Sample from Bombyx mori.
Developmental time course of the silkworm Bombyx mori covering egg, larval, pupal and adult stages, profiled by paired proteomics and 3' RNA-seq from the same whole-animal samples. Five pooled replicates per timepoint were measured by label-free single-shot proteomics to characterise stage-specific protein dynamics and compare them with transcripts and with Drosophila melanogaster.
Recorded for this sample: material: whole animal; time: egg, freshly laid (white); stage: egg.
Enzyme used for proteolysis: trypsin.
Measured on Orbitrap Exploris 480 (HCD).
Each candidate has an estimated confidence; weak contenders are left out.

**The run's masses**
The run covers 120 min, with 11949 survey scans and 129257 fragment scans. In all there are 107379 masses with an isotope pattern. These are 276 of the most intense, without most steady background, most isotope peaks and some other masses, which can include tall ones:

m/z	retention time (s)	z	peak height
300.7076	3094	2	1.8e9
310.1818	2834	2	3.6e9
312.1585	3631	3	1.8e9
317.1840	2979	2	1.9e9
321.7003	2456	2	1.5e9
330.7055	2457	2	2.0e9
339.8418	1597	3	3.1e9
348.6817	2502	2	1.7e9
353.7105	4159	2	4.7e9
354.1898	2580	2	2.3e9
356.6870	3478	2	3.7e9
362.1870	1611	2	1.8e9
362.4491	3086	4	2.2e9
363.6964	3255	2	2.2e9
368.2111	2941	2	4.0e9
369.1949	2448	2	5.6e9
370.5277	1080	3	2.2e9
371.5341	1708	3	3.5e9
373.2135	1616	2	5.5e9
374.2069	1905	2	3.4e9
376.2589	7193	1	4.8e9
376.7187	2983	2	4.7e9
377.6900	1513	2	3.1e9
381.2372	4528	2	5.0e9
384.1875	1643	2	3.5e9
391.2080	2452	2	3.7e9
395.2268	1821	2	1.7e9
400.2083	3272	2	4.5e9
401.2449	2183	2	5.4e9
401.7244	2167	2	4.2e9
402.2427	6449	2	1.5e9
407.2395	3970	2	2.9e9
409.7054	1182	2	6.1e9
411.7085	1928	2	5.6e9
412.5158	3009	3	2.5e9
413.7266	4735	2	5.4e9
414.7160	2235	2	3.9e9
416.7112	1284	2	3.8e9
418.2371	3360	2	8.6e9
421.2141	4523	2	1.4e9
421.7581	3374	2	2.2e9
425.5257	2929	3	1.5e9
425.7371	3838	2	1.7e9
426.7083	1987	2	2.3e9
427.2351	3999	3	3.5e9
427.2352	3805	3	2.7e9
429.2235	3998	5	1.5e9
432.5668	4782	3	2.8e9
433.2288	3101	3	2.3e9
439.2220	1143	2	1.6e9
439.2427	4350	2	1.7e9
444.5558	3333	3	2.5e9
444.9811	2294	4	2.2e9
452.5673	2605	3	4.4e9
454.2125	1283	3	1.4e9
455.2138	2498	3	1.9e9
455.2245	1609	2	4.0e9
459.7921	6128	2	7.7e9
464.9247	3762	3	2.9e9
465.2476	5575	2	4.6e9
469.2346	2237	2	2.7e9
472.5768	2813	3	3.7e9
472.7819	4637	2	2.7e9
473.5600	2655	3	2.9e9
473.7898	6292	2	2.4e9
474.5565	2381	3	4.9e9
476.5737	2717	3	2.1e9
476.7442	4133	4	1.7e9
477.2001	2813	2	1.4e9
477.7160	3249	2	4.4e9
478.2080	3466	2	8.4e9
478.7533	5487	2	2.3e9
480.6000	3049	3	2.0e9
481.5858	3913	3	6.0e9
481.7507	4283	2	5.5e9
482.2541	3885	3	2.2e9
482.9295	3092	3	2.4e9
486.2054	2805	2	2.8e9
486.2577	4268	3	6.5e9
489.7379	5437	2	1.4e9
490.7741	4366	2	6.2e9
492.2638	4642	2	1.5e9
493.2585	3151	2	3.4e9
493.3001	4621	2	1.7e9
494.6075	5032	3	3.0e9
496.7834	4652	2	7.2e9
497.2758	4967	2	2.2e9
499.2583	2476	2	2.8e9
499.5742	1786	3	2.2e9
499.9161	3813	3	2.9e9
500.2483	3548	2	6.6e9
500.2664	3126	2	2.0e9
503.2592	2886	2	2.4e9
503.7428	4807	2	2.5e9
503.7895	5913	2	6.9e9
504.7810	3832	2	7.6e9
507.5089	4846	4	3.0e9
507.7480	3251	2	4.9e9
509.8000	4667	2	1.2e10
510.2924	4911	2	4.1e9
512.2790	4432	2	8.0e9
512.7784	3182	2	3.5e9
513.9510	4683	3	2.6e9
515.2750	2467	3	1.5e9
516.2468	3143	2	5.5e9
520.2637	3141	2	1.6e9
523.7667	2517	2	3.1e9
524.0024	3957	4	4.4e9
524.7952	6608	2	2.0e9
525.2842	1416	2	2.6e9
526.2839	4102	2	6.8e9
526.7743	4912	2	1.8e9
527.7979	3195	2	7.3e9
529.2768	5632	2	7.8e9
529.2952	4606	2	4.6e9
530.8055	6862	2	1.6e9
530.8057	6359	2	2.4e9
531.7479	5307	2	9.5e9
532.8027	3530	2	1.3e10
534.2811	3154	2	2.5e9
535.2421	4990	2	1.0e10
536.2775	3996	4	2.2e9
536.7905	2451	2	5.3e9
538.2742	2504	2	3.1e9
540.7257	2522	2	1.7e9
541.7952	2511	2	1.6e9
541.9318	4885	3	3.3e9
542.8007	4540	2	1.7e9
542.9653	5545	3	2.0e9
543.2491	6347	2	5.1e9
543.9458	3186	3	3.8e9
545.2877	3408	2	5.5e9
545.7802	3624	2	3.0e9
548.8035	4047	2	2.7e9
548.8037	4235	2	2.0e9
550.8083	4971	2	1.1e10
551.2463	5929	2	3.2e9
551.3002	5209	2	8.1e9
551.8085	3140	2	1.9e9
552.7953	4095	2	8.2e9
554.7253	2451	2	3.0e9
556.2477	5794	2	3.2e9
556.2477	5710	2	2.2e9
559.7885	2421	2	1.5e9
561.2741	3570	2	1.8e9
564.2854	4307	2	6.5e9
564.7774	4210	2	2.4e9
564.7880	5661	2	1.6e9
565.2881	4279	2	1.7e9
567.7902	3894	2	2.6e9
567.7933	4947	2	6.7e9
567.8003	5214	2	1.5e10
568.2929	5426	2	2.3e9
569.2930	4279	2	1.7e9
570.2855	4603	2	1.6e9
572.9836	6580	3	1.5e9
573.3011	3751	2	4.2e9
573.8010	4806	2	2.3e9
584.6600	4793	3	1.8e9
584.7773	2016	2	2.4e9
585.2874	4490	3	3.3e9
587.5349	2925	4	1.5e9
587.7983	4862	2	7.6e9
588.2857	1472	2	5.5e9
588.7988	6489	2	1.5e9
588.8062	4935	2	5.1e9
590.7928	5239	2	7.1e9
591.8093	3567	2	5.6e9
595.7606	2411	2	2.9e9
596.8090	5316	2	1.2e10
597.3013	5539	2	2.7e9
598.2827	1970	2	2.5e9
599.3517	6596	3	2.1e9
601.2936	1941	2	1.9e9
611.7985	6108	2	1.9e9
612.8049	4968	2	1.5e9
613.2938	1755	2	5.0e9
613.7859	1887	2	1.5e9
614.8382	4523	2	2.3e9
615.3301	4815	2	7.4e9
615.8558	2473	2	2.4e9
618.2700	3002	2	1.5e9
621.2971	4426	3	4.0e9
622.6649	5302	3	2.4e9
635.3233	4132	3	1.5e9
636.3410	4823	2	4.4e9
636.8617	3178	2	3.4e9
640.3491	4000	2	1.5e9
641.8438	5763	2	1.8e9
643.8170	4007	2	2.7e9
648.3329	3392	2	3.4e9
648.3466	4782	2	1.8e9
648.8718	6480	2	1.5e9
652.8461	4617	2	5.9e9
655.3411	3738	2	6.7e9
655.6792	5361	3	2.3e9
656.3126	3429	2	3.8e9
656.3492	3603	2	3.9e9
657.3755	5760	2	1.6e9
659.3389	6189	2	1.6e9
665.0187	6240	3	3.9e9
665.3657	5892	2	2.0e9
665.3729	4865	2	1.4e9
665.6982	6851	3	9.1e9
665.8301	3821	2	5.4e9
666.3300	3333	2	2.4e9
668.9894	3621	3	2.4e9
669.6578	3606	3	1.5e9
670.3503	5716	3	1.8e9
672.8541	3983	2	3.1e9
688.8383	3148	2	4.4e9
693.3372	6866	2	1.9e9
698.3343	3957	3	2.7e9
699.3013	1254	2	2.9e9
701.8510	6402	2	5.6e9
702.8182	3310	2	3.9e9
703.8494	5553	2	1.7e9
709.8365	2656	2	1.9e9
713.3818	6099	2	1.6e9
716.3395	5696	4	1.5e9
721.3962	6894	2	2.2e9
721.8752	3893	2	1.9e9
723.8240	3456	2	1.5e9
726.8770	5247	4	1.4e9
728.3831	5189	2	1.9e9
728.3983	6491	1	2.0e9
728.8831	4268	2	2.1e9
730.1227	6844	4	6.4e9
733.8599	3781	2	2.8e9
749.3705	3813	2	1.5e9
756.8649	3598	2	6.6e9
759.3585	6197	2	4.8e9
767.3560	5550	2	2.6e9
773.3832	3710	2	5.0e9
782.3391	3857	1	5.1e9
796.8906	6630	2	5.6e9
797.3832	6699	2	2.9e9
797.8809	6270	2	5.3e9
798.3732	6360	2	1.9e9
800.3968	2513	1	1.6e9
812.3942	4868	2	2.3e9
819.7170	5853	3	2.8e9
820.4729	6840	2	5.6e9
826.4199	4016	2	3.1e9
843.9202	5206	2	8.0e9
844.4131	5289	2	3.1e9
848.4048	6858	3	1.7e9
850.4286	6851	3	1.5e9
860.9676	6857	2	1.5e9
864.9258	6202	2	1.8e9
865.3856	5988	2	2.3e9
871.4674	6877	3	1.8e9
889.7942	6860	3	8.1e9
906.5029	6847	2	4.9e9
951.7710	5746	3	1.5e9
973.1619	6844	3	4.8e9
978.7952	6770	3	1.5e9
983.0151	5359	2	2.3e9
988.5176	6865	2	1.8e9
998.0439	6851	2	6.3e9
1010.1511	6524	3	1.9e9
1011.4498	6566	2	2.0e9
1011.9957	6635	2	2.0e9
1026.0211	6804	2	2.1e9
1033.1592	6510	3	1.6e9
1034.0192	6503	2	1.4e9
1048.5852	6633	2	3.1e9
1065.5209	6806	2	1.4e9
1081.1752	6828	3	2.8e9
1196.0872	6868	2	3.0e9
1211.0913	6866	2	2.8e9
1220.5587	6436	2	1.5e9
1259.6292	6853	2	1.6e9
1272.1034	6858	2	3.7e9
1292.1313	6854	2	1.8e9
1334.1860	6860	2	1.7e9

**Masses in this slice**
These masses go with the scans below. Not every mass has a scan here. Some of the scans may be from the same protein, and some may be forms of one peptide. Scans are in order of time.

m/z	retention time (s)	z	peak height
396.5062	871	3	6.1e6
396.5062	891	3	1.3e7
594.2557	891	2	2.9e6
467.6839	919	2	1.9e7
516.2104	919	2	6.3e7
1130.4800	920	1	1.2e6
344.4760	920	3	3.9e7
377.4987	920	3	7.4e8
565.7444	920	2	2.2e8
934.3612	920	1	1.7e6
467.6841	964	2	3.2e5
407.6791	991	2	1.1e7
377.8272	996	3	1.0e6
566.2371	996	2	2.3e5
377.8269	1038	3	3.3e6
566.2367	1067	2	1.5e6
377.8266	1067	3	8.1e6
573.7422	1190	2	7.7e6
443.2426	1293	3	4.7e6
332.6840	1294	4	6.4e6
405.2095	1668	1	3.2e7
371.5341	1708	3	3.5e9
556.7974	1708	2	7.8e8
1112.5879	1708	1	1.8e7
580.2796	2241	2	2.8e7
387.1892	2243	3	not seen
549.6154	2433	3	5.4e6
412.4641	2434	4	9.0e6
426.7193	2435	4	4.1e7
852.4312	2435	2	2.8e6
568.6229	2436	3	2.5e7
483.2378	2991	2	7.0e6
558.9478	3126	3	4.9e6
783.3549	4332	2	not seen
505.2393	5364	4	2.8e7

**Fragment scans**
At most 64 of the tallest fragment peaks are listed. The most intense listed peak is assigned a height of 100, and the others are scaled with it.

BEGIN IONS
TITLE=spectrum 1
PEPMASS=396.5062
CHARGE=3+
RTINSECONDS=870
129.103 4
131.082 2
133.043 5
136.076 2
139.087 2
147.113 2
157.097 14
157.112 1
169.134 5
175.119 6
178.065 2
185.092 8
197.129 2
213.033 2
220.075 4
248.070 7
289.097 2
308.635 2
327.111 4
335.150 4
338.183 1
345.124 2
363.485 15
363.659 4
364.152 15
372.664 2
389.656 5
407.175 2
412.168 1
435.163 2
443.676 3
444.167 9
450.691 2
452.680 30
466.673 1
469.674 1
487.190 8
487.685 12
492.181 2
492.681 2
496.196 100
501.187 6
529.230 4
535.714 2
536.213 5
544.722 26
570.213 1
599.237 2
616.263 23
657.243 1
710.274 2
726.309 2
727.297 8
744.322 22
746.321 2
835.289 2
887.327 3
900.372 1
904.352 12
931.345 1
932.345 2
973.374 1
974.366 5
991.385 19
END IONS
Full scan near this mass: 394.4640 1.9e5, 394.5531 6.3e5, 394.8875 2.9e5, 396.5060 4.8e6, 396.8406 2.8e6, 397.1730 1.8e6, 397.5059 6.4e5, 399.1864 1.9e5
Proposed sequence: VPSC(cam)QSH(cam)C(cam)R
Conf.: 0.90
Peaks accounted for: 496.196 y7^2 | 452.680 y6^2 | 544.722 y8^2 | 616.263 y4 | 744.322 y5 | 991.385 y7 | 363.485 y8^3 | 364.152 y5-NH3^2 | 157.097 internal PS-CO | 487.685 y7-NH3^2 | 904.352 y6 | 444.167 y6-NH3^2 | 487.190 y7-H2O^2 | 185.092 internal PS | 727.297 y5-NH3 | 248.070 internal SC(cam) | 175.119 y1 | 133.043 imm. C(cam) | 974.366 y7-NH3 | 169.134 a2 | 536.213 y8-NH3^2 | 220.075 internal SC(cam)-CO | 363.659 y5-H2O^2 | 335.150 y2 | 529.230 y3 | 327.111 internal PSC(cam)-H2O | 443.676 y6-H2O^2 | 887.327 y6-NH3 | 308.635 y4^2 | 726.309 y5-H2O | 599.237 y4-NH3 | 535.714 y8-H2O^2 | 289.097 internal C(cam)Q | 372.664 y5^2 | 197.129 b2 | 345.124 internal PSC(cam) | 570.213 internal C(cam)QSH(cam) | 973.374 y7-H2O

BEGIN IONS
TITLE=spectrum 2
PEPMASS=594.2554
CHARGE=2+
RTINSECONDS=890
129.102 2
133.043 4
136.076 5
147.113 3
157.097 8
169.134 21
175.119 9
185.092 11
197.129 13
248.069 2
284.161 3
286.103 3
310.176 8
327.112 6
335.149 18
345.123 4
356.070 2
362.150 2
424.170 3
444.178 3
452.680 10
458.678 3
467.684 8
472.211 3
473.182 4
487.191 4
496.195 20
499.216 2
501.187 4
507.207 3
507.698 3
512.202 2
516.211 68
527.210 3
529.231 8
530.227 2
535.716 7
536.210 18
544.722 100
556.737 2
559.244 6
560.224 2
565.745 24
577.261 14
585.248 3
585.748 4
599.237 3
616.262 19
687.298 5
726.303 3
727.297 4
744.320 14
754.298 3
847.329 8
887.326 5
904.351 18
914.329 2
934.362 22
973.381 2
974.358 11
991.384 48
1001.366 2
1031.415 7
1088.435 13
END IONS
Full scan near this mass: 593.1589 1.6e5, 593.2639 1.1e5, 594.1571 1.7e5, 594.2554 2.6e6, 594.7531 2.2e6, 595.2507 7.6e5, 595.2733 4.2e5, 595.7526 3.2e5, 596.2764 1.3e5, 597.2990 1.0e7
Same neutral mass as scan 1, at another charge and at about the same time. Shared peaks include scan 1's y3, y4, y5, y6, y6^2, y7, y7^2 and y8^2.
Proposed sequence: VPSC(cam)QSH(cam)C(cam)R
Conf.: 0.75
Peaks accounted for: 544.722 y8^2 | 991.384 y7 | 169.134 a2 | 496.195 y7^2 | 616.262 y4 | 904.351 y6 | 536.210 y8-NH3^2 | 335.149 y2 | 744.320 y5 | 1088.435 y8 | 197.129 b2 | 185.092 internal PS | 974.358 y7-NH3 | 452.680 y6^2 | 175.119 y1 | 157.097 internal PS-CO | 529.231 y3 | 535.716 y8-H2O^2 | 327.112 internal PSC(cam)-H2O | 887.326 y6-NH3 | 345.123 internal PSC(cam) | 133.043 imm. C(cam) | 487.191 y7-H2O^2 | 727.297 y5-NH3 | 473.182 internal PSC(cam)Q | 585.748 precursor-NH3^2 | 284.161 b3 | 754.298 internal PSC(cam)QSH(cam) | 726.303 y5-H2O | 599.237 y4-NH3 | 585.248 precursor-H2O^2 | 248.069 internal SC(cam) | 512.202 y3-NH3 | 973.381 y7-H2O

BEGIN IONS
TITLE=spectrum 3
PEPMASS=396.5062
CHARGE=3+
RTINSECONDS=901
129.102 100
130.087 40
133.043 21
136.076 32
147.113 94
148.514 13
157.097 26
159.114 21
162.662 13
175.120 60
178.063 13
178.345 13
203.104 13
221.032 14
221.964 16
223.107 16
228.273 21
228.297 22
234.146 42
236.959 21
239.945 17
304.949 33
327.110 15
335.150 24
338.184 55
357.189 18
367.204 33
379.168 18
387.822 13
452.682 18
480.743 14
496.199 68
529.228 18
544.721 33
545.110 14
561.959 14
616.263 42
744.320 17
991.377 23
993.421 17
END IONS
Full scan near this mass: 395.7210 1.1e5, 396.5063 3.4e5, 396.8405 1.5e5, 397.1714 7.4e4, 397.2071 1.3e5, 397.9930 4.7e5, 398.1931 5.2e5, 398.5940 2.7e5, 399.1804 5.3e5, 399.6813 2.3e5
The same precursor as scan 1. Shared peaks include that scan's y2, y3, y4, y5, y6^2, y7, y7^2 and y8^2.
Proposed sequence: VPSC(cam)QSH(cam)C(cam)R
Conf.: 0.90
Peaks accounted for: 496.199 y7^2 | 175.120 y1 | 616.263 y4 | 544.721 y8^2 | 335.150 y2 | 991.377 y7 | 133.043 imm. C(cam) | 452.682 y6^2 | 529.228 y3 | 744.320 y5

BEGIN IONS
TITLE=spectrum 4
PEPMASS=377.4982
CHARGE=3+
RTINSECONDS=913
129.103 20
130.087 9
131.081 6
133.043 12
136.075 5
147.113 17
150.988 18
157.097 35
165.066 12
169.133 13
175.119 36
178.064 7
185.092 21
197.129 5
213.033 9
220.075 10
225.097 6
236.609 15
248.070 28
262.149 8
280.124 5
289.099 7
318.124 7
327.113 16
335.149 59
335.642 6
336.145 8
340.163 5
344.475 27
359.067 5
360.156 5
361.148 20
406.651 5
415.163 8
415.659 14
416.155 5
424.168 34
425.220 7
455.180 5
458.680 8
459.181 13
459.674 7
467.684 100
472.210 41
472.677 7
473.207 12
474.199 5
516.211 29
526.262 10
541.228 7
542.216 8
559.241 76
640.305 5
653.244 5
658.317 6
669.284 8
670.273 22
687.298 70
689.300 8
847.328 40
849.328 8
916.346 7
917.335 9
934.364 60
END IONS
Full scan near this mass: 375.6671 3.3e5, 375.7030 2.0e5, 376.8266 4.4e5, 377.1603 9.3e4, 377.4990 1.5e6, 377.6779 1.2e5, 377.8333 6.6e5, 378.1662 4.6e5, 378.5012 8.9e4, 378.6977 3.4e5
Relative to scan 1, this peptide measures about 57.02 Da lighter. Shared peaks include scan 1's b2, y1 and y2. Shifted by that mass, divided by the ion's charge: scan 1's y3 to 472.210, y4 to 559.241, y4^2 to 280.124, y5 to 687.298, y6 to 847.328.
Proposed sequence: VPSC(cam)QSHC(cam)R
Conf.: 0.99
Peaks accounted for: 467.684 y7^2 | 559.241 y4 | 687.298 y5 | 934.364 y7 | 335.149 y2 | 472.210 y3 | 847.328 y6 | 175.119 y1 | 157.097 internal PS-CO | 424.168 y6^2 | 516.211 y8^2 | 248.070 internal SC(cam) | 344.475 y8^3 | 670.273 y5-NH3 | 185.092 internal PS | 236.609 y3^2 | 415.659 y6-NH3^2 | 169.133 a2 | 133.043 imm. C(cam) | 220.075 internal SC(cam)-CO | 917.335 y7-NH3 | 669.284 y5-H2O | 458.680 y7-H2O^2 | 415.163 y6-H2O^2 | 542.216 y4-NH3 | 318.124 y2-NH3 | 916.346 y7-H2O | 541.228 y4-H2O | 289.099 internal C(cam)Q | 225.097 internal SH | 335.642 y5-NH3^2 | 455.180 y3-NH3 | 197.129 b2 | 280.124 y4^2

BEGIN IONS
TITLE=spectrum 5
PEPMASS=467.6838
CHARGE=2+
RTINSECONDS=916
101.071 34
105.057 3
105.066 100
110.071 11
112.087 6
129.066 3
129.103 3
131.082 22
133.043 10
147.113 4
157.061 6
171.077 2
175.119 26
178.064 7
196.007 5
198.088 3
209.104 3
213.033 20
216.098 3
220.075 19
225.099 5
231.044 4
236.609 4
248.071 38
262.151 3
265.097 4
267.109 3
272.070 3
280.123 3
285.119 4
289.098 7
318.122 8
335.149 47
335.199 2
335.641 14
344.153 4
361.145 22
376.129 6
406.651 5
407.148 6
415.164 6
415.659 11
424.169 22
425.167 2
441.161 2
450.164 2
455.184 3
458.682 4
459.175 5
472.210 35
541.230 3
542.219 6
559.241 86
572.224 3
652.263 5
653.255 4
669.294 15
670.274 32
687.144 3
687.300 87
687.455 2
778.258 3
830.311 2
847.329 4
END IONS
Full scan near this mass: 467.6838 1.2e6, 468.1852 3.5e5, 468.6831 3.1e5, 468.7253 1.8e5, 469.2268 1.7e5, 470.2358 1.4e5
Compared with scan 4, the neutral mass is about 196.12 Da lighter. The two peak together, so the shorter may have broken off the longer in the ion source. Recurring here: scan 4's y1, y2, y3, y4, y4^2, y5, y6 and y6^2.
Proposed sequence: SC(cam)QSHC(cam)R
Conf.: 0.99
Peaks accounted for: 687.300 y5 | 559.241 y4 | 335.149 y2 | 248.071 b2 | 472.210 y3 | 101.071 imm. Q | 670.274 y5-NH3 | 175.119 y1 | 424.169 y6^2 | 220.075 a2 | 669.294 y5-H2O | 335.641 y5-NH3^2 | 110.071 imm. H | 415.659 y6-NH3^2 | 133.043 imm. C(cam) | 318.122 y2-NH3 | 289.098 internal C(cam)Q | 542.219 y4-NH3 | 415.164 y6-H2O^2 | 376.129 b3 | 112.087 imm. R-NH3 | 459.175 precursor-NH3^2 | 225.099 internal SH | 344.153 y5^2 | 458.682 precursor-H2O^2 | 847.329 y6 | 541.230 y4-H2O | 198.088 internal QS-H2O | 216.098 internal QS | 280.123 y4^2 | 455.184 y3-NH3 | 830.311 y6-NH3

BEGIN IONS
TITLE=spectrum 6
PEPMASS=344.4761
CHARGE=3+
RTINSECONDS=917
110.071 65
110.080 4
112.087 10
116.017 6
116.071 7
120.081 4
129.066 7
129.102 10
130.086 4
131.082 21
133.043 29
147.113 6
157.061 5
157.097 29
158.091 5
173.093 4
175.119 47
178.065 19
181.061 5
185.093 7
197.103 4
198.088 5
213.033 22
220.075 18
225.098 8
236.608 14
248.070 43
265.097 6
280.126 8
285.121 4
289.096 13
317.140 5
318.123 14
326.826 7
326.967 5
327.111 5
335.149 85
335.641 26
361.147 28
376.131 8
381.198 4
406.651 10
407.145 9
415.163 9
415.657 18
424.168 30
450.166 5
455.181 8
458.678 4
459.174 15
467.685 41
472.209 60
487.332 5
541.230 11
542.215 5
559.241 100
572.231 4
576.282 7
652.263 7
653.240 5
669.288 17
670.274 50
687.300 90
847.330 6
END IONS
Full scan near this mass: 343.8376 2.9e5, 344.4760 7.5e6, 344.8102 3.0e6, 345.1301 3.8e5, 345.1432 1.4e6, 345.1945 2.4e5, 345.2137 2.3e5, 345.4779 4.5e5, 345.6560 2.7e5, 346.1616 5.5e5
Relative to scan 5, the neutral mass is about 97.05 Da heavier. The two peak together, so the shorter may have broken off the longer in the ion source. Shared peaks include that scan's y1, y2, y3, y4, y4^2, y5, y6 and y6^2.
Proposed sequence: PSC(cam)QSHC(cam)R
Conf.: 0.99
Peaks accounted for: 559.241 y4 | 687.300 y5 | 335.149 y2 | 110.071 imm. H | 472.209 y3 | 670.274 y5-NH3 | 175.119 y1 | 248.070 internal SC(cam) | 467.685 y7^2 | 424.168 y6^2 | 157.097 a2 | 133.043 imm. C(cam) | 335.641 y5-NH3^2 | 220.075 internal SC(cam)-CO | 415.657 y6-NH3^2 | 669.288 y5-H2O | 459.174 y7-NH3^2 | 236.608 y3^2 | 318.123 y2-NH3 | 289.096 internal C(cam)Q | 541.230 y4-H2O | 112.087 imm. R-NH3 | 415.163 y6-H2O^2 | 225.098 internal SH | 280.126 y4^2 | 455.181 y3-NH3 | 376.131 internal SC(cam)Q | 185.093 b2 | 847.330 y6 | 327.111 b3-H2O | 542.215 y4-NH3 | 317.140 y2-H2O | 158.091 y1-NH3 | 458.678 y7-H2O^2 | 197.103 internal SH-CO

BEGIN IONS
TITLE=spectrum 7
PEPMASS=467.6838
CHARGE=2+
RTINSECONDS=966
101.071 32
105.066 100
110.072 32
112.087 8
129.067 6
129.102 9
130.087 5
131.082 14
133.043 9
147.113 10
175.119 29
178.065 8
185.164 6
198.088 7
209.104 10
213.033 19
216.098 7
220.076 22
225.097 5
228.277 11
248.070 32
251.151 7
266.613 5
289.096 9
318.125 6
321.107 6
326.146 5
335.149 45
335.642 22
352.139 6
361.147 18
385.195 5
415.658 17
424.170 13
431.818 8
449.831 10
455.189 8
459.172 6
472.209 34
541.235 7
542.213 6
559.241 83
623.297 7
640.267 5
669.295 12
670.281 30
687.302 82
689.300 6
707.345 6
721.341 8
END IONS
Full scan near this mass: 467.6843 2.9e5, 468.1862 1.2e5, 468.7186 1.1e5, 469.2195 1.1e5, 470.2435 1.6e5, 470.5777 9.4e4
Same precursor as scan 5. The peaks in common include scan 5's b2, y1, y2, y3, y4, y5 and y6^2.
Proposed sequence: SC(cam)QSHC(cam)R
Conf.: 0.99
Peaks accounted for: 559.241 y4 | 687.302 y5 | 335.149 y2 | 472.209 y3 | 101.071 imm. Q | 110.072 imm. H | 248.070 b2 | 670.281 y5-NH3 | 175.119 y1 | 335.642 y5-NH3^2 | 220.076 a2 | 415.658 y6-NH3^2 | 424.170 y6^2 | 669.295 y5-H2O | 289.096 internal C(cam)Q | 133.043 imm. C(cam) | 112.087 imm. R-NH3 | 541.235 y4-H2O | 198.088 internal QS-H2O | 216.098 internal QS | 542.213 y4-NH3 | 318.125 y2-NH3 | 459.172 precursor-NH3^2 | 225.097 internal SH

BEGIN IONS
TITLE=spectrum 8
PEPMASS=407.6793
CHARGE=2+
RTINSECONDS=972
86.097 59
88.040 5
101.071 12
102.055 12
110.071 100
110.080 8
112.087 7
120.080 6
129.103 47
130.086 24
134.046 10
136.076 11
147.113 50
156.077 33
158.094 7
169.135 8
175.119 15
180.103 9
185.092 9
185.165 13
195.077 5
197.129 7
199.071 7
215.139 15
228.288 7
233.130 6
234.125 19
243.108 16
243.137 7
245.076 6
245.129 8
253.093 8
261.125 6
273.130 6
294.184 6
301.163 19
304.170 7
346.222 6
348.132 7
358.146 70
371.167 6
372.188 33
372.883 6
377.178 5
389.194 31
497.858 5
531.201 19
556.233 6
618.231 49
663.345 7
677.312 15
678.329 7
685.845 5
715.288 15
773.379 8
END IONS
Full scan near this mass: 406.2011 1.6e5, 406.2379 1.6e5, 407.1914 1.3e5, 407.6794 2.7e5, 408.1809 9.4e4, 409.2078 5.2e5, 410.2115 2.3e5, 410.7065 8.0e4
Against scan 4, the neutral mass is about 316.13 Da lighter. Shared peaks include that scan's b2. Moved by the same mass: scan 4's y3 to 156.077 (y1 here), y4 to 243.108 (y2 here), y5 to 371.167 (y3 here), y6 to 531.201 (y4 here), y7 to 618.231 (y5 here).
Proposed sequence: VPSC(cam)QSH
Conf.: 0.99
Peaks accounted for: 110.071 imm. H | 358.146 y6^2 | 618.231 y5 | 156.077 y1 | 531.201 y4 | 243.108 y2 | 715.288 y6 | 101.071 imm. Q | 169.135 a2 | 197.129 b2 | 371.167 y3

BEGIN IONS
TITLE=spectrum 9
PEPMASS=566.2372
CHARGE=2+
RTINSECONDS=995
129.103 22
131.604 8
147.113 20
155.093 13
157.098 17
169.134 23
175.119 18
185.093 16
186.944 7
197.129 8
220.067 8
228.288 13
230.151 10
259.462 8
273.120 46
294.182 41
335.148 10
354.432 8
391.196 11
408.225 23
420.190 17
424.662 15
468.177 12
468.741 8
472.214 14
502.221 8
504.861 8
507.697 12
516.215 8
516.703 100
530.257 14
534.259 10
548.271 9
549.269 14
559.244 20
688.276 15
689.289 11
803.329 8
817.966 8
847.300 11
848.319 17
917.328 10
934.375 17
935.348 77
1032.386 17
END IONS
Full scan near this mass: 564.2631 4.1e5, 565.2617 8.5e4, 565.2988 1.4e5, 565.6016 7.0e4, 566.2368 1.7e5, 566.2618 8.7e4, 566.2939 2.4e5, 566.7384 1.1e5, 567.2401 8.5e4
Compared with scan 4, this peptide measures about 0.99 Da heavier. Shared peaks include that scan's b2, y1, y2, y3 and y4. Shifted by that mass, divided by the ion's charge: scan 4's y5 to 688.276, y6 to 848.319, y6^2 to 424.662, y7 to 935.348, y7^2 to 468.177.
Proposed sequence: VPSC(cam)Q(deam)SHC(cam)R
Conf.: 0.99
Peaks accounted for: 516.703 y8^2 | 935.348 y7 | 169.134 a2 | 559.244 y4 | 175.119 y1 | 157.098 internal PS-CO | 848.319 y6 | 1032.386 y8 | 185.093 internal PS | 688.276 y5 | 424.662 y6^2 | 472.214 y3 | 468.177 y7^2 | 507.697 y8-H2O^2 | 335.148 y2 | 917.328 y7-H2O | 197.129 b2

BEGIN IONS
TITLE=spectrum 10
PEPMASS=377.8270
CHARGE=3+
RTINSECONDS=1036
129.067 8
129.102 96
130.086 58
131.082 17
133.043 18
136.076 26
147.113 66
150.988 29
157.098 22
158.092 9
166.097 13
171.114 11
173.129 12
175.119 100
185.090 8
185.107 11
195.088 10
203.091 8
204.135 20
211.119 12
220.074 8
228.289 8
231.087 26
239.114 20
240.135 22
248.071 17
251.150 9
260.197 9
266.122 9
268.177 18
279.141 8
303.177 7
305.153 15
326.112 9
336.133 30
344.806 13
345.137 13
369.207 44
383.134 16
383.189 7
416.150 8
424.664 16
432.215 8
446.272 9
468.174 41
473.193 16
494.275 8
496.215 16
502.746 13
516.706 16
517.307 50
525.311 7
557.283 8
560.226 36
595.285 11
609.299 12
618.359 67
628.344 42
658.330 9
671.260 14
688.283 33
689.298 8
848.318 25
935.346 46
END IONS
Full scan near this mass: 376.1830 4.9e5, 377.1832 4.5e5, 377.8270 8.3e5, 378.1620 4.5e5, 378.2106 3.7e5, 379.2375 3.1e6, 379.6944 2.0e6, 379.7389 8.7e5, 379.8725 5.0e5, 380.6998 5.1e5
Proposed sequence: VPSC(cam)QSHC(cam)R(cit)
Conf.: 0.35
Peaks accounted for: 935.346 y7 | 468.174 y7^2 | 560.226 y4 | 688.283 y5 | 336.133 y2 | 848.318 y6 | 133.043 imm. C(cam) | 516.706 y8^2 | 473.193 y3 | 424.664 y6^2 | 671.260 y5-NH3 | 345.137 y8^3 M+1 | 344.806 y8^3 | 158.092 y1-H2O | 416.150 y6-NH3^2

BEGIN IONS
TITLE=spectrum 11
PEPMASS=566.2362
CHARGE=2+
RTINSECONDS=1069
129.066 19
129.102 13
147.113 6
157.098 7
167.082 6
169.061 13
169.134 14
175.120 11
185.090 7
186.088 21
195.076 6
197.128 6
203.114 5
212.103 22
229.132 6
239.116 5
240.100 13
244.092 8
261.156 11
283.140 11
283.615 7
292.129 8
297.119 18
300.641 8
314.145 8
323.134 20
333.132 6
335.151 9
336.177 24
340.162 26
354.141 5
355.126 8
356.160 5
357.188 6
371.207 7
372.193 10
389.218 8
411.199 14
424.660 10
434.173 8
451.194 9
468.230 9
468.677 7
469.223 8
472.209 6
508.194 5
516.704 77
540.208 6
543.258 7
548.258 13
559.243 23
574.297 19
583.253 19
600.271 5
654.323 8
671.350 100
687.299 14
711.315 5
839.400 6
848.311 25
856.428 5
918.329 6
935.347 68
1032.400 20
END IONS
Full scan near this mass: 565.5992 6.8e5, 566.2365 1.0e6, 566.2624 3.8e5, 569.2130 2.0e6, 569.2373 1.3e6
The same precursor as scan 9. The peaks in common include that scan's y2, y3, y4, y6, y6^2, y7, y8 and y8^2.
Proposed sequence: VPSC(cam)Q(deam)SHC(cam)R
Conf.: 0.99
Peaks accounted for: 516.704 y8^2 | 935.347 y7 | 848.311 y6 | 559.243 y4 | 1032.400 y8 | 169.134 a2 | 175.120 y1 | 424.660 y6^2 | 335.151 y2 | 918.329 y7-NH3 | 197.128 b2 | 472.209 y3 | 508.194 y8-NH3^2 | 354.141 internal Q(deam)SH

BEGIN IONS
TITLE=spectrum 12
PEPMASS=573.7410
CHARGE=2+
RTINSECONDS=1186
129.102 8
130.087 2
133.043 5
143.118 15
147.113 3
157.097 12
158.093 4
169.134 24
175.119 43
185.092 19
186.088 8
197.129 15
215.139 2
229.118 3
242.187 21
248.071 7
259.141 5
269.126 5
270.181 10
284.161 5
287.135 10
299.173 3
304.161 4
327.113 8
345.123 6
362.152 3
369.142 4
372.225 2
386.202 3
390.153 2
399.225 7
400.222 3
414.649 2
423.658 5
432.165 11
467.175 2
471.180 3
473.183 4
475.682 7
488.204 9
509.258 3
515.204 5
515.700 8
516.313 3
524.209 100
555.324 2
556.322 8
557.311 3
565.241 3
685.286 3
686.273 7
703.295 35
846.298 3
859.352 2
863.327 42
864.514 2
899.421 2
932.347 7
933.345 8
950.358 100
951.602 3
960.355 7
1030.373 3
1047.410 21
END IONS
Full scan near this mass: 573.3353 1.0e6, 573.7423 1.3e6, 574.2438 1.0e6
Relative to scan 4, this peptide measures about 15.99 Da heavier. The peaks in common include that scan's b2 and y1. Shifted by that mass, divided by the ion's charge: that scan's y3 to 488.204, y5 to 703.295, y6 to 863.327, y6^2 to 432.165, y7 to 950.358.
Proposed sequence: VPSC(cam)QSH(ox)C(cam)R
Conf.: 0.90
Peaks accounted for: 524.209 y8^2 | 950.358 y7 | 175.119 y1 | 863.327 y6 | 703.295 y5 | 169.134 a2 | 1047.410 y8 | 185.092 internal PS | 197.129 b2 | 157.097 internal PS-CO | 432.165 y6^2 | 488.204 y3 | 327.113 internal PSC(cam)-H2O | 515.700 y8-NH3^2 | 933.345 y7-H2O M+1 | 932.347 y7-H2O | 475.682 y7^2 | 686.273 y5-NH3 | 248.071 internal SC(cam) | 345.123 internal PSC(cam) | 515.204 y8-H2O^2 | 284.161 b3 | 133.043 imm. C(cam) | 158.093 y1-NH3 | 473.183 internal PSC(cam)Q | 846.298 y6-NH3 | 685.286 y5-H2O | 471.180 y3-NH3

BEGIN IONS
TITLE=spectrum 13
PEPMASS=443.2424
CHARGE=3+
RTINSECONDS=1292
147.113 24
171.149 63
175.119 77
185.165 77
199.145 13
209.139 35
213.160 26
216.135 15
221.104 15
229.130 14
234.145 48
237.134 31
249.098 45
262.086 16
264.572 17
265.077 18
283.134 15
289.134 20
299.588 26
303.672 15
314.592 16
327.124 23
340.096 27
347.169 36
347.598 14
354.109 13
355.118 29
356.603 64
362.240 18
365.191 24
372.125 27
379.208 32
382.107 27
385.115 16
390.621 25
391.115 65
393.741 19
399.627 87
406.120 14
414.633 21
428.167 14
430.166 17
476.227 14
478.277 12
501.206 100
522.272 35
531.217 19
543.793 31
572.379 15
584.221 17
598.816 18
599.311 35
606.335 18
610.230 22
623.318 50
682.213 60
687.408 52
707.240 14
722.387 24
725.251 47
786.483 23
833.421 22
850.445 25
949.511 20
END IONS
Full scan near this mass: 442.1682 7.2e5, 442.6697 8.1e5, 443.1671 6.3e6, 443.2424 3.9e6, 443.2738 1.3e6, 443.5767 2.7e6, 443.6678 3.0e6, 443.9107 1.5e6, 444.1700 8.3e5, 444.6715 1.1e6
Proposed sequence: IQHVQVTC(cam)KSK
Conf.: 0.99
Peaks accounted for: 623.318 y5 | 234.145 y2 | 599.311 y10-NH3^2 | 522.272 y4 | 379.208 b3 | 543.793 y9^2 | 850.445 y7 | 722.387 y6 | 147.113 y1 | 365.191 internal QHV | 833.421 y7-NH3 | 949.511 y8 | 362.240 y3 | 606.335 b5 | 598.816 y10-H2O^2 | 303.672 b5^2 | 216.135 y2-H2O | 478.277 b4

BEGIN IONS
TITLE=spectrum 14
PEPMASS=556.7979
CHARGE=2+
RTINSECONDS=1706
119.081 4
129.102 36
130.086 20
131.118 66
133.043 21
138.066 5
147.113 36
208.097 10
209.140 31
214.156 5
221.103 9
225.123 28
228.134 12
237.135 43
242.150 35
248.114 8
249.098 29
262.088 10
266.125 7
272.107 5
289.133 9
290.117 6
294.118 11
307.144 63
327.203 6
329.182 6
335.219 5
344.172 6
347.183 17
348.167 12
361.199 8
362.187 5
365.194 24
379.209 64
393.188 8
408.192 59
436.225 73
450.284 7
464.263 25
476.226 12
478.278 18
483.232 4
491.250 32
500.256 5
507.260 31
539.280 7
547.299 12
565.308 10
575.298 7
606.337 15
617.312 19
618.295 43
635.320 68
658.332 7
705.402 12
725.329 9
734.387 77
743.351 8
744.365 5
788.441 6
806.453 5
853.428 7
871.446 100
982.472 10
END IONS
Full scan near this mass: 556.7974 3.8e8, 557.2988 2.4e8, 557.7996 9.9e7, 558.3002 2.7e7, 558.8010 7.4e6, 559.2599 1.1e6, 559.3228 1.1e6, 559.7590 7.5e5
Relative to scan 13, the neutral mass is about 215.12 Da lighter. Recurring here: that scan's b3, b4, b5 and y1. Shifted by that mass: that scan's y4 to 307.144 (y2 here), y5 to 408.192 (y3 here), y6 to 507.260 (y4 here), y7 to 635.320 (y5 here), y8 to 734.387 (y6 here).
Proposed sequence: IQHVQVTC(cam)K
Conf.: 0.99
Peaks accounted for: 871.446 y7 | 734.387 y6 | 436.225 y7^2 | 635.320 y5 | 379.209 b3 | 307.144 y2 | 408.192 y3 | 237.135 internal HV | 618.295 y5-NH3 | 129.102 y1-H2O | 147.113 y1 | 242.150 b2 | 491.250 y8-H2O^2 | 507.260 y4 | 209.140 internal HV-CO | 225.123 b2-NH3 | 464.263 internal HVQV | 365.194 internal QHV | 133.043 imm. C(cam) | 130.086 y1-NH3 | 617.312 y5-H2O | 478.278 b4 | 606.337 b5 | 228.134 internal VQ | 705.402 b6 | 262.088 internal TC(cam) | 982.472 y8-NH3 | 289.133 y2-H2O | 361.199 b3-H2O | 266.125 internal QH | 853.428 y7-H2O | 450.284 a4 | 290.117 y2-NH3 | 329.182 internal QVT | 788.441 b7-H2O | 327.203 internal VQV | 806.453 b7 | 500.256 y8^2 | 214.156 a2

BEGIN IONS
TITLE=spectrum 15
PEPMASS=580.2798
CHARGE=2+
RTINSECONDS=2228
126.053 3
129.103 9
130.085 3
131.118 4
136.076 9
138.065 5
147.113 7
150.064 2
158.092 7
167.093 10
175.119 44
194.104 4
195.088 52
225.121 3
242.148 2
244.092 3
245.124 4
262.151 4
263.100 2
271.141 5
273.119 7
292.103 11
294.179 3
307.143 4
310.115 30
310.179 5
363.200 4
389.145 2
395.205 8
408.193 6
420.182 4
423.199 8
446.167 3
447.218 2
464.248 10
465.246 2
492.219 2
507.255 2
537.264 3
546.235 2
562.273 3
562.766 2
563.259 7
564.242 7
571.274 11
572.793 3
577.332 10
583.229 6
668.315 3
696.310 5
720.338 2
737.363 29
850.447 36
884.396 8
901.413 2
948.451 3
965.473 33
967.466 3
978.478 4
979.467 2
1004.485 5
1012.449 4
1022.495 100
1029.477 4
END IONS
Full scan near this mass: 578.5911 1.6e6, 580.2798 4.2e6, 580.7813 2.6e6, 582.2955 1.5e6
Proposed sequence: HGDIC(cam)ITTSR
Conf.: 0.99
Peaks accounted for: 1022.495 y9 | 195.088 b2 | 175.119 y1 | 850.447 y7 | 965.473 y8 | 310.115 b3 | 737.363 y6 | 292.103 b3-H2O | 571.274 precursor-H2O^2 | 167.093 a2 | 577.332 y5 | 464.248 y4 | 423.199 b4 | 395.205 a4 | 158.092 y1-NH3 | 583.229 b5 | 696.310 b6 | 1004.485 y9-H2O | 363.200 y3 | 245.124 y2-NH3 | 262.151 y2 | 668.315 a6 | 948.451 y8-NH3 | 447.218 y4-NH3 | 720.338 y6-NH3

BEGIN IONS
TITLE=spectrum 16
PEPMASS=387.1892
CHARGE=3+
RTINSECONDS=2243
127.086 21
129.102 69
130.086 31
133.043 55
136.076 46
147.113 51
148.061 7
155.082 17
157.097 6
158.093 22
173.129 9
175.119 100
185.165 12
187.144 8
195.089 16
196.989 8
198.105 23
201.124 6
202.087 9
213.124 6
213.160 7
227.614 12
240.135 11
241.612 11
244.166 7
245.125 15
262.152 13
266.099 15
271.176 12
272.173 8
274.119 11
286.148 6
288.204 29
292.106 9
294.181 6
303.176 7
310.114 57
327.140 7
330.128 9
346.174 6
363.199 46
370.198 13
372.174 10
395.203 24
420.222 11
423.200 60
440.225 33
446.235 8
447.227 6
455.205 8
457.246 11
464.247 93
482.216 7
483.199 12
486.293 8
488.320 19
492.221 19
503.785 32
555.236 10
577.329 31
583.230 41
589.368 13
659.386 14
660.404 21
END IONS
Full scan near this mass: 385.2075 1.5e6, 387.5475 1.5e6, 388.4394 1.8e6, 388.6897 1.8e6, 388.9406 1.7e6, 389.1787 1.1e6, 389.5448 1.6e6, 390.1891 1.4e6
Same neutral mass as scan 15, at another charge and at about the same time. Shared peaks include scan 15's b3, b4, b5, y1, y2, y3, y4 and y5.
Proposed sequence: HGDIC(cam)ITTSR
Conf.: 0.99
Peaks accounted for: 175.119 y1 | 464.247 y4 | 423.200 b4 | 310.114 b3 | 133.043 imm. C(cam) | 363.199 y3 | 583.230 b5 | 577.329 y5 | 395.203 a4 | 158.093 y1-NH3 | 195.089 b2 | 245.125 y2-NH3 | 262.152 y2 | 555.236 a5 | 292.106 b3-H2O | 446.235 y4-H2O | 346.174 y3-NH3

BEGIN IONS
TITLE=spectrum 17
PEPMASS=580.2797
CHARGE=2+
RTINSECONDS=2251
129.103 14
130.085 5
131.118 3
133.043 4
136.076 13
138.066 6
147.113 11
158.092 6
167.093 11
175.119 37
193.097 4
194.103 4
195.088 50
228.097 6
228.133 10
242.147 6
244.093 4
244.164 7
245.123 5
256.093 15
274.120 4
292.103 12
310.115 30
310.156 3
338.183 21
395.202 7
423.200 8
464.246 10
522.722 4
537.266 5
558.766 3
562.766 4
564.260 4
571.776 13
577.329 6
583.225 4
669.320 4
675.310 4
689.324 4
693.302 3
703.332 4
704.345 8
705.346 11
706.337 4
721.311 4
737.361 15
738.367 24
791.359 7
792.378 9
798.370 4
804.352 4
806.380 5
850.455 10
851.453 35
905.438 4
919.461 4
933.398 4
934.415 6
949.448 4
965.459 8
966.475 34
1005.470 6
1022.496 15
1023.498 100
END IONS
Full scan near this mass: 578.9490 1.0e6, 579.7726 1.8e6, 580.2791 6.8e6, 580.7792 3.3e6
Same precursor as scan 15 and at about the same time. The peaks in common include scan 15's b4, b5, y1, y4, y5, y6, y7 and y9.
Proposed sequence: HGDIC(cam)ITTSR
Conf.: 0.99
Peaks accounted for: 195.088 b2 | 175.119 y1 | 310.115 b3 | 1022.496 y9 | 737.361 y6 | 292.103 b3-H2O | 167.093 a2 | 850.455 y7 | 464.246 y4 | 423.200 b4 | 395.202 a4 | 158.092 y1-NH3 | 577.329 y5 | 1005.470 y9-NH3 | 245.123 y2-NH3 | 583.225 b5 | 133.043 imm. C(cam)

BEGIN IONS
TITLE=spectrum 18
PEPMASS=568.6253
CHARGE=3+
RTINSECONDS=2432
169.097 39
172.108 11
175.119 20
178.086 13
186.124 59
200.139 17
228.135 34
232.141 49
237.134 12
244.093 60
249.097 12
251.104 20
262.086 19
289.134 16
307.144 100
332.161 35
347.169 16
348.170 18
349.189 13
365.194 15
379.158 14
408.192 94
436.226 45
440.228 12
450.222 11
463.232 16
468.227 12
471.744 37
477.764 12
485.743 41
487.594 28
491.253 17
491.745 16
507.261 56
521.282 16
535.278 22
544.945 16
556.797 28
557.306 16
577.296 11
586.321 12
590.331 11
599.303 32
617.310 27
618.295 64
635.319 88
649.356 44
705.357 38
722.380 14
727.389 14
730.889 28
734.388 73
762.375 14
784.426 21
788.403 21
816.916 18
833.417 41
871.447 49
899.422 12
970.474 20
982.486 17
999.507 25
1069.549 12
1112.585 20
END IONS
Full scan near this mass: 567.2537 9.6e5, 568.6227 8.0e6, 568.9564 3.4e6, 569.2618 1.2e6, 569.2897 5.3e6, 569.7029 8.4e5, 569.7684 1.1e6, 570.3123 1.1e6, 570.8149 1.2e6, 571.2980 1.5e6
Relative to scan 14, the neutral mass is about 591.27 Da heavier. The peaks in common include scan 14's y2, y3, y4, y5, y6, y7 and y7^2. Moved by the same mass: that scan's b2 to 833.417 (b7 here), b3 to 970.474 (b8 here), b4 to 1069.549 (b9 here).
Proposed sequence: AGDYK(cam)IQHVQVTC(cam)K
Conf.: 0.90
Peaks accounted for: 307.144 y2 | 408.192 y3 | 635.319 y5 | 734.388 y6 | 618.295 y5-NH3 | 244.093 b3 | 507.261 y4 | 871.447 y7 | 436.226 y7^2 | 649.356 y10^2 | 485.743 b8^2 | 833.417 b7 | 705.357 b6 | 228.135 internal VQ | 599.303 b10^2 | 556.797 y9^2 | 487.594 y11^3 | 730.889 y11^2 | 617.310 y5-H2O | 999.507 y8 | 535.278 b9^2 | 788.403 y12^2 | 970.474 b8 | 1112.585 y9 | 262.086 internal TC(cam) | 816.916 y13^2 | 491.253 y8-H2O^2 | 982.486 y8-NH3 | 200.139 internal VQ-CO | 289.134 y2-H2O | 491.745 y8-NH3^2 | 544.945 y13^3 | 365.194 internal QHV | 722.380 y11-NH3^2 | 349.189 internal YK(cam) | 237.134 internal HV | 1069.549 b9 | 577.296 internal DYK(cam)I | 590.331 internal YK(cam)IQ

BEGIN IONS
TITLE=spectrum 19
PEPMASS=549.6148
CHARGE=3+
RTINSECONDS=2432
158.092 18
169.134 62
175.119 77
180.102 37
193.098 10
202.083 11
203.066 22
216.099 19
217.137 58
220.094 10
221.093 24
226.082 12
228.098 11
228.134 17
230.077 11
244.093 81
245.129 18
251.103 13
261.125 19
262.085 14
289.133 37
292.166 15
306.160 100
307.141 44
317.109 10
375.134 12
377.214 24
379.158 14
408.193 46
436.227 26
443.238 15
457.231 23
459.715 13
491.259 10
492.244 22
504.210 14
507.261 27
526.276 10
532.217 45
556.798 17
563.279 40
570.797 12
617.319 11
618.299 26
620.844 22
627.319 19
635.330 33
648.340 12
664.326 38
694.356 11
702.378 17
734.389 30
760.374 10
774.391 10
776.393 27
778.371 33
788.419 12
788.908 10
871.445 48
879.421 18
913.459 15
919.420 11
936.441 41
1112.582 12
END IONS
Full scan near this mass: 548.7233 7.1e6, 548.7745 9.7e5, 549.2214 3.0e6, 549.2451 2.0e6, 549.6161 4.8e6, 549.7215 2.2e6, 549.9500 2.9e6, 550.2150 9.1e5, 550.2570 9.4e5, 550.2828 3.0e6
Relative to scan 18, this peptide measures about 57.03 Da lighter. Shared peaks include that scan's y2, y3, y4, y6, y7, y7^2, y9 and y9^2. Shifted by that mass, divided by the ion's charge: scan 18's b6 to 648.340, b7 to 776.393, b8 to 913.459, b8^2 to 457.231, b10^2 to 570.797.
Proposed sequence: AGDYKIQHVQVTC(cam)K
Conf.: 0.99
Peaks accounted for: 244.093 b3 | 871.445 y7 | 408.193 y3 | 307.141 y2 | 289.133 y2-H2O | 734.389 y6 | 507.261 y4 | 776.393 b7 | 436.227 y7^2 | 618.299 y5-NH3 | 457.231 b8^2 | 620.844 y10^2 | 216.099 a3 | 245.129 y4-H2O^2 | 702.378 y11^2 | 556.798 y9^2 | 913.459 b8 | 226.082 b3-H2O | 1112.582 y9 | 648.340 b6 | 570.797 b10^2 | 491.259 y8-H2O^2

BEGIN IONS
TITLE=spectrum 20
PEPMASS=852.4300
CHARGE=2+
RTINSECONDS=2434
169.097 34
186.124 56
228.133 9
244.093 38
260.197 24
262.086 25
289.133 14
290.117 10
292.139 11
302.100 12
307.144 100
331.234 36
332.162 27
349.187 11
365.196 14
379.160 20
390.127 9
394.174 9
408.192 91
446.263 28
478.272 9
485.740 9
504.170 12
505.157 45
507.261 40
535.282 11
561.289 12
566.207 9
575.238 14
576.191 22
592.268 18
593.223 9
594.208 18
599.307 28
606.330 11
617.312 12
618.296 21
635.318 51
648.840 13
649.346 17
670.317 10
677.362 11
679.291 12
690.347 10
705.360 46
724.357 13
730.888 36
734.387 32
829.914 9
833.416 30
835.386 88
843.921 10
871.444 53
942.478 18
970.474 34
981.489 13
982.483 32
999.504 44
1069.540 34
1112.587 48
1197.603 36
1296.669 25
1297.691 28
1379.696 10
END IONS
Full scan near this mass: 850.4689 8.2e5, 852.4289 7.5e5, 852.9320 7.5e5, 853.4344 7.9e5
Same neutral mass as scan 18, at another charge and at about the same time. Recurring here: scan 18's y3, y4, y5, y6, y7, y8, y9 and y11^2.
Proposed sequence: AGDYK(cam)IQHVQVTC(cam)K
Conf.: 0.75
Peaks accounted for: 307.144 y2 | 408.192 y3 | 871.444 y7 | 635.318 y5 | 1112.587 y9 | 705.360 b6 | 999.504 y8 | 507.261 y4 | 244.093 b3 | 1197.603 b10 | 730.888 y11^2 | 1069.540 b9 | 970.474 b8 | 734.387 y6 | 982.483 y8-NH3 | 833.416 b7 | 599.307 b10^2 | 262.086 internal TC(cam) | 1296.669 b11 | 618.296 y5-NH3 | 592.268 b5 | 942.478 a8 | 649.346 b11^2 M+1 | 289.133 y2-H2O | 365.196 internal QHV | 648.840 b11^2 | 981.489 y8-H2O | 617.312 y5-H2O | 677.362 a6 | 349.187 internal YK(cam) | 290.117 y2-NH3 | 843.921 precursor-NH3^2 | 1379.696 b12-H2O | 485.740 b8^2 | 228.133 internal VQ

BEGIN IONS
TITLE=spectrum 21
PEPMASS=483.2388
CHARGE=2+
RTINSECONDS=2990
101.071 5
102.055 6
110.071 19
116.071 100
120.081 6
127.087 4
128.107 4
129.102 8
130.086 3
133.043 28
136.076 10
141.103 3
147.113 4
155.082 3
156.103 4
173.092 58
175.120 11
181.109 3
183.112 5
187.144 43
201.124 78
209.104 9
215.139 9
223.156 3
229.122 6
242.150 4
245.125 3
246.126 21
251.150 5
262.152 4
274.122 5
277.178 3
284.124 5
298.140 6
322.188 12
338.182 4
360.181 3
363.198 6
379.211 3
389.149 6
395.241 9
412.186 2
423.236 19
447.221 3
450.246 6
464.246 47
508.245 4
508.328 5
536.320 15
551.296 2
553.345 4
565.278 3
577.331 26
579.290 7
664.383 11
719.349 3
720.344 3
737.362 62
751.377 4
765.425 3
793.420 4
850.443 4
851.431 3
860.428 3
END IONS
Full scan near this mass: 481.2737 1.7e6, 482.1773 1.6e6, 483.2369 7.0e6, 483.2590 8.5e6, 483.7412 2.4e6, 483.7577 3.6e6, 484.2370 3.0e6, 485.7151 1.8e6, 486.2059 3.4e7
Against scan 17, the neutral mass is about 194.08 Da lighter. The peaks in common include scan 17's y1, y4, y5, y6 and y7. Moved by the same mass: scan 17's b4 to 229.122 (b2 here), b5 to 389.149 (b3 here).
Proposed sequence: DIC(cam)ITTSR
Conf.: 0.99
Peaks accounted for: 201.124 a2 | 737.362 y6 | 464.246 y4 | 133.043 imm. C(cam) | 577.331 y5 | 175.120 y1 | 389.149 b3 | 229.122 b2 | 363.198 y3 | 262.152 y2 | 850.443 y7 | 245.125 y2-NH3 | 720.344 y6-NH3 | 447.221 y4-NH3 | 360.181 y6-H2O^2 | 719.349 y6-H2O

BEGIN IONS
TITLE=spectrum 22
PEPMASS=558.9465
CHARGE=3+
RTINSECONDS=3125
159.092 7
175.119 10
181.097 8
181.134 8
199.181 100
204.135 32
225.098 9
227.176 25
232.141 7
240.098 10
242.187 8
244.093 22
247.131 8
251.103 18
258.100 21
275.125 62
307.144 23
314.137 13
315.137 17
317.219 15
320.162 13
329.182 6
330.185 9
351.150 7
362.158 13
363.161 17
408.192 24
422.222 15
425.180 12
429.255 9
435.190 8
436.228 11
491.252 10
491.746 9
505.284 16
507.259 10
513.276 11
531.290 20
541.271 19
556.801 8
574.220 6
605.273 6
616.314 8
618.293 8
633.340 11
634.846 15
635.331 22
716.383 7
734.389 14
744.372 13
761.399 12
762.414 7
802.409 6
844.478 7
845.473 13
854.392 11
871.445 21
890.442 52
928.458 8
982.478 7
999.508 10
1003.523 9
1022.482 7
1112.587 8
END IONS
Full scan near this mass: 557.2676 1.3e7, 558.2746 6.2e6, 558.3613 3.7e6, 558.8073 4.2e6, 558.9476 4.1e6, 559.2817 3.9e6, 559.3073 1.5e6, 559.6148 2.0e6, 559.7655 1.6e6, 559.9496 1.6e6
Relative to scan 19, the neutral mass is about 28.00 Da heavier. Shared peaks include that scan's y2, y3, y4, y6, y7, y7^2, y9 and y9^2. Shifted by that mass, divided by the ion's charge: scan 19's y10^2 to 634.846, y11^2 to 716.383.
Proposed sequence: AGDYK(fo)IQHVQVTC(cam)K
Conf.: 0.90
Peaks accounted for: 408.192 y3 | 307.144 y2 | 635.331 y5 | 244.093 b3 | 871.445 y7 | 634.846 y10^2 | 734.389 y6 | 436.228 y7^2 | 999.508 y8 | 507.259 y4 | 491.252 y8-H2O^2 | 491.746 y8-NH3^2 | 556.801 y9^2 | 618.293 y5-NH3 | 435.190 internal DYK(fo) | 1112.587 y9 | 716.383 y11^2 | 982.478 y8-NH3 | 329.182 internal QVT | 802.409 y13^2

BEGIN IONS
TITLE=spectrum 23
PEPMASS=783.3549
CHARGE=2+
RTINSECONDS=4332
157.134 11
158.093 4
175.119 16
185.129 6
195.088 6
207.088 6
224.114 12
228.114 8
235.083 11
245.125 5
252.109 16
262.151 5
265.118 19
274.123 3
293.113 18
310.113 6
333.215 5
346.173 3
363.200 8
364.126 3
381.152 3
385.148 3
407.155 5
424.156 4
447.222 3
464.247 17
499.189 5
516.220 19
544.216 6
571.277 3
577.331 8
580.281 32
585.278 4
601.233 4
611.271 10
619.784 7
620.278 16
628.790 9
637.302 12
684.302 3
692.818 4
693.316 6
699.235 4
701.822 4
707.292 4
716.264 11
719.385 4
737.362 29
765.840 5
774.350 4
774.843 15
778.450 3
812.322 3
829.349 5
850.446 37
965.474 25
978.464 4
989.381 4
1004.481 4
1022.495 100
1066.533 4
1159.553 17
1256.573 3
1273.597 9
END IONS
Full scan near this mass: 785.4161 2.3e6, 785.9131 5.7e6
Compared with scan 16, the neutral mass is about 406.15 Da heavier. The peaks in common include that scan's y1, y2, y3, y4 and y5. Moved by the same mass: scan 16's b2 to 601.233 (b5 here), b3 to 716.264 (b6 here), b4 to 829.349 (b7 here), b5 to 989.381 (b8 here).
Proposed sequence: YENHGDIC(cam)ITTSR
Conf.: 0.99
Peaks accounted for: 1022.495 y9 | 850.446 y7 | 580.281 y10^2 | 737.362 y6 | 965.474 y8 | 265.118 a2 | 516.220 a4 | 293.113 b2 | 1159.553 y10 | 464.247 y4 | 175.119 y1 | 252.109 internal NH | 774.843 precursor-NH3^2 | 637.302 y11^2 | 224.114 internal NH-CO | 716.264 b6 | 628.790 y11-NH3^2 | 1273.597 y11 | 577.331 y5 | 363.200 y3 | 195.088 internal HG | 693.316 y12-NH3^2 | 544.216 b4 | 310.113 internal HGD | 262.151 y2 | 829.349 b7 | 245.125 y2-NH3 | 407.155 b3 | 1004.481 y9-H2O | 701.822 y12^2 | 699.235 b6-NH3 | 989.381 b8 | 424.156 internal NHGD | 158.093 y1-NH3 | 774.350 precursor-H2O^2 | 601.233 b5 | 692.818 y12-H2O^2 | 274.123 internal IC(cam) | 447.222 y4-NH3 | 346.173 y3-NH3 | 571.277 y10-H2O^2 | 1256.573 y11-NH3 | 812.322 b7-NH3 | 381.152 internal ENH

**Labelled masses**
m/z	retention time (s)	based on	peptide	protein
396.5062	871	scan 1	VPSC(cam)QSH(cam)C(cam)R	VG
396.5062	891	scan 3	VPSC(cam)QSH(cam)C(cam)R	VG
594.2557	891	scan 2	VPSC(cam)QSH(cam)C(cam)R (uncertain)	VG, if the peptide is right
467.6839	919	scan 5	SC(cam)QSHC(cam)R	VG
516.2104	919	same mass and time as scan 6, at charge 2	PSC(cam)QSHC(cam)R	VG
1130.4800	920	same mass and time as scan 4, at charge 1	VPSC(cam)QSHC(cam)R	VG
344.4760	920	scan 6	PSC(cam)QSHC(cam)R	VG
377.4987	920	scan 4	VPSC(cam)QSHC(cam)R	VG
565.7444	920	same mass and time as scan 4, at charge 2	VPSC(cam)QSHC(cam)R	VG
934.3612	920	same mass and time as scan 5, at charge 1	SC(cam)QSHC(cam)R	VG
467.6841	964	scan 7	SC(cam)QSHC(cam)R	VG
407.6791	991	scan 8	VPSC(cam)QSH	VG
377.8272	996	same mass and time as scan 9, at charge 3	VPSC(cam)Q(deam)SHC(cam)R	VG
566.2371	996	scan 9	VPSC(cam)Q(deam)SHC(cam)R	VG
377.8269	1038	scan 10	VPSC(cam)QSHC(cam)R(cit) (only a guess)	VG, if the peptide is right
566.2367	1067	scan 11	VPSC(cam)Q(deam)SHC(cam)R	VG
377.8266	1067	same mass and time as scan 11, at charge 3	VPSC(cam)Q(deam)SHC(cam)R	VG
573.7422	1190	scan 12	VPSC(cam)QSH(ox)C(cam)R	VG
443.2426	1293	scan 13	IQHVQVTC(cam)KSK	VG
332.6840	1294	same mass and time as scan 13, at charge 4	IQHVQVTC(cam)KSK	VG
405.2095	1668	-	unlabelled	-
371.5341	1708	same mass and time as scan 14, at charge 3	IQHVQVTC(cam)K	VG
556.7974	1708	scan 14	IQHVQVTC(cam)K	VG
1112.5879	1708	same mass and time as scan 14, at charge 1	IQHVQVTC(cam)K	VG
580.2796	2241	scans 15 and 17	HGDIC(cam)ITTSR	VG
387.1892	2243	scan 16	HGDIC(cam)ITTSR	VG
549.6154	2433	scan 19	AGDYKIQHVQVTC(cam)K	VG
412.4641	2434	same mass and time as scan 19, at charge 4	AGDYKIQHVQVTC(cam)K	VG
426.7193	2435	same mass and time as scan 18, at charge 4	AGDYK(cam)IQHVQVTC(cam)K	VG
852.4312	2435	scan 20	AGDYK(cam)IQHVQVTC(cam)K (uncertain)	VG, if the peptide is right
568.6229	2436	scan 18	AGDYK(cam)IQHVQVTC(cam)K	VG
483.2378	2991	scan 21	DIC(cam)ITTSR	VG
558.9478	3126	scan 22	AGDYK(fo)IQHVQVTC(cam)K	VG
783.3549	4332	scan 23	YENHGDIC(cam)ITTSR	VG
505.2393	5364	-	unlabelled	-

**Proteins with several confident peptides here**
- Scans 1, 3, 4, 5, 6, 7, 8, 9, 11, 12, 13, 14, 15, 16, 17, 18, 19, 21, 22 and 23: 10 peptides of Vitellogenin (VG, Q27309). These scans cover residues 1708-1745 of its 1782 residues. Scans 2, 10 and 20 may belong here too.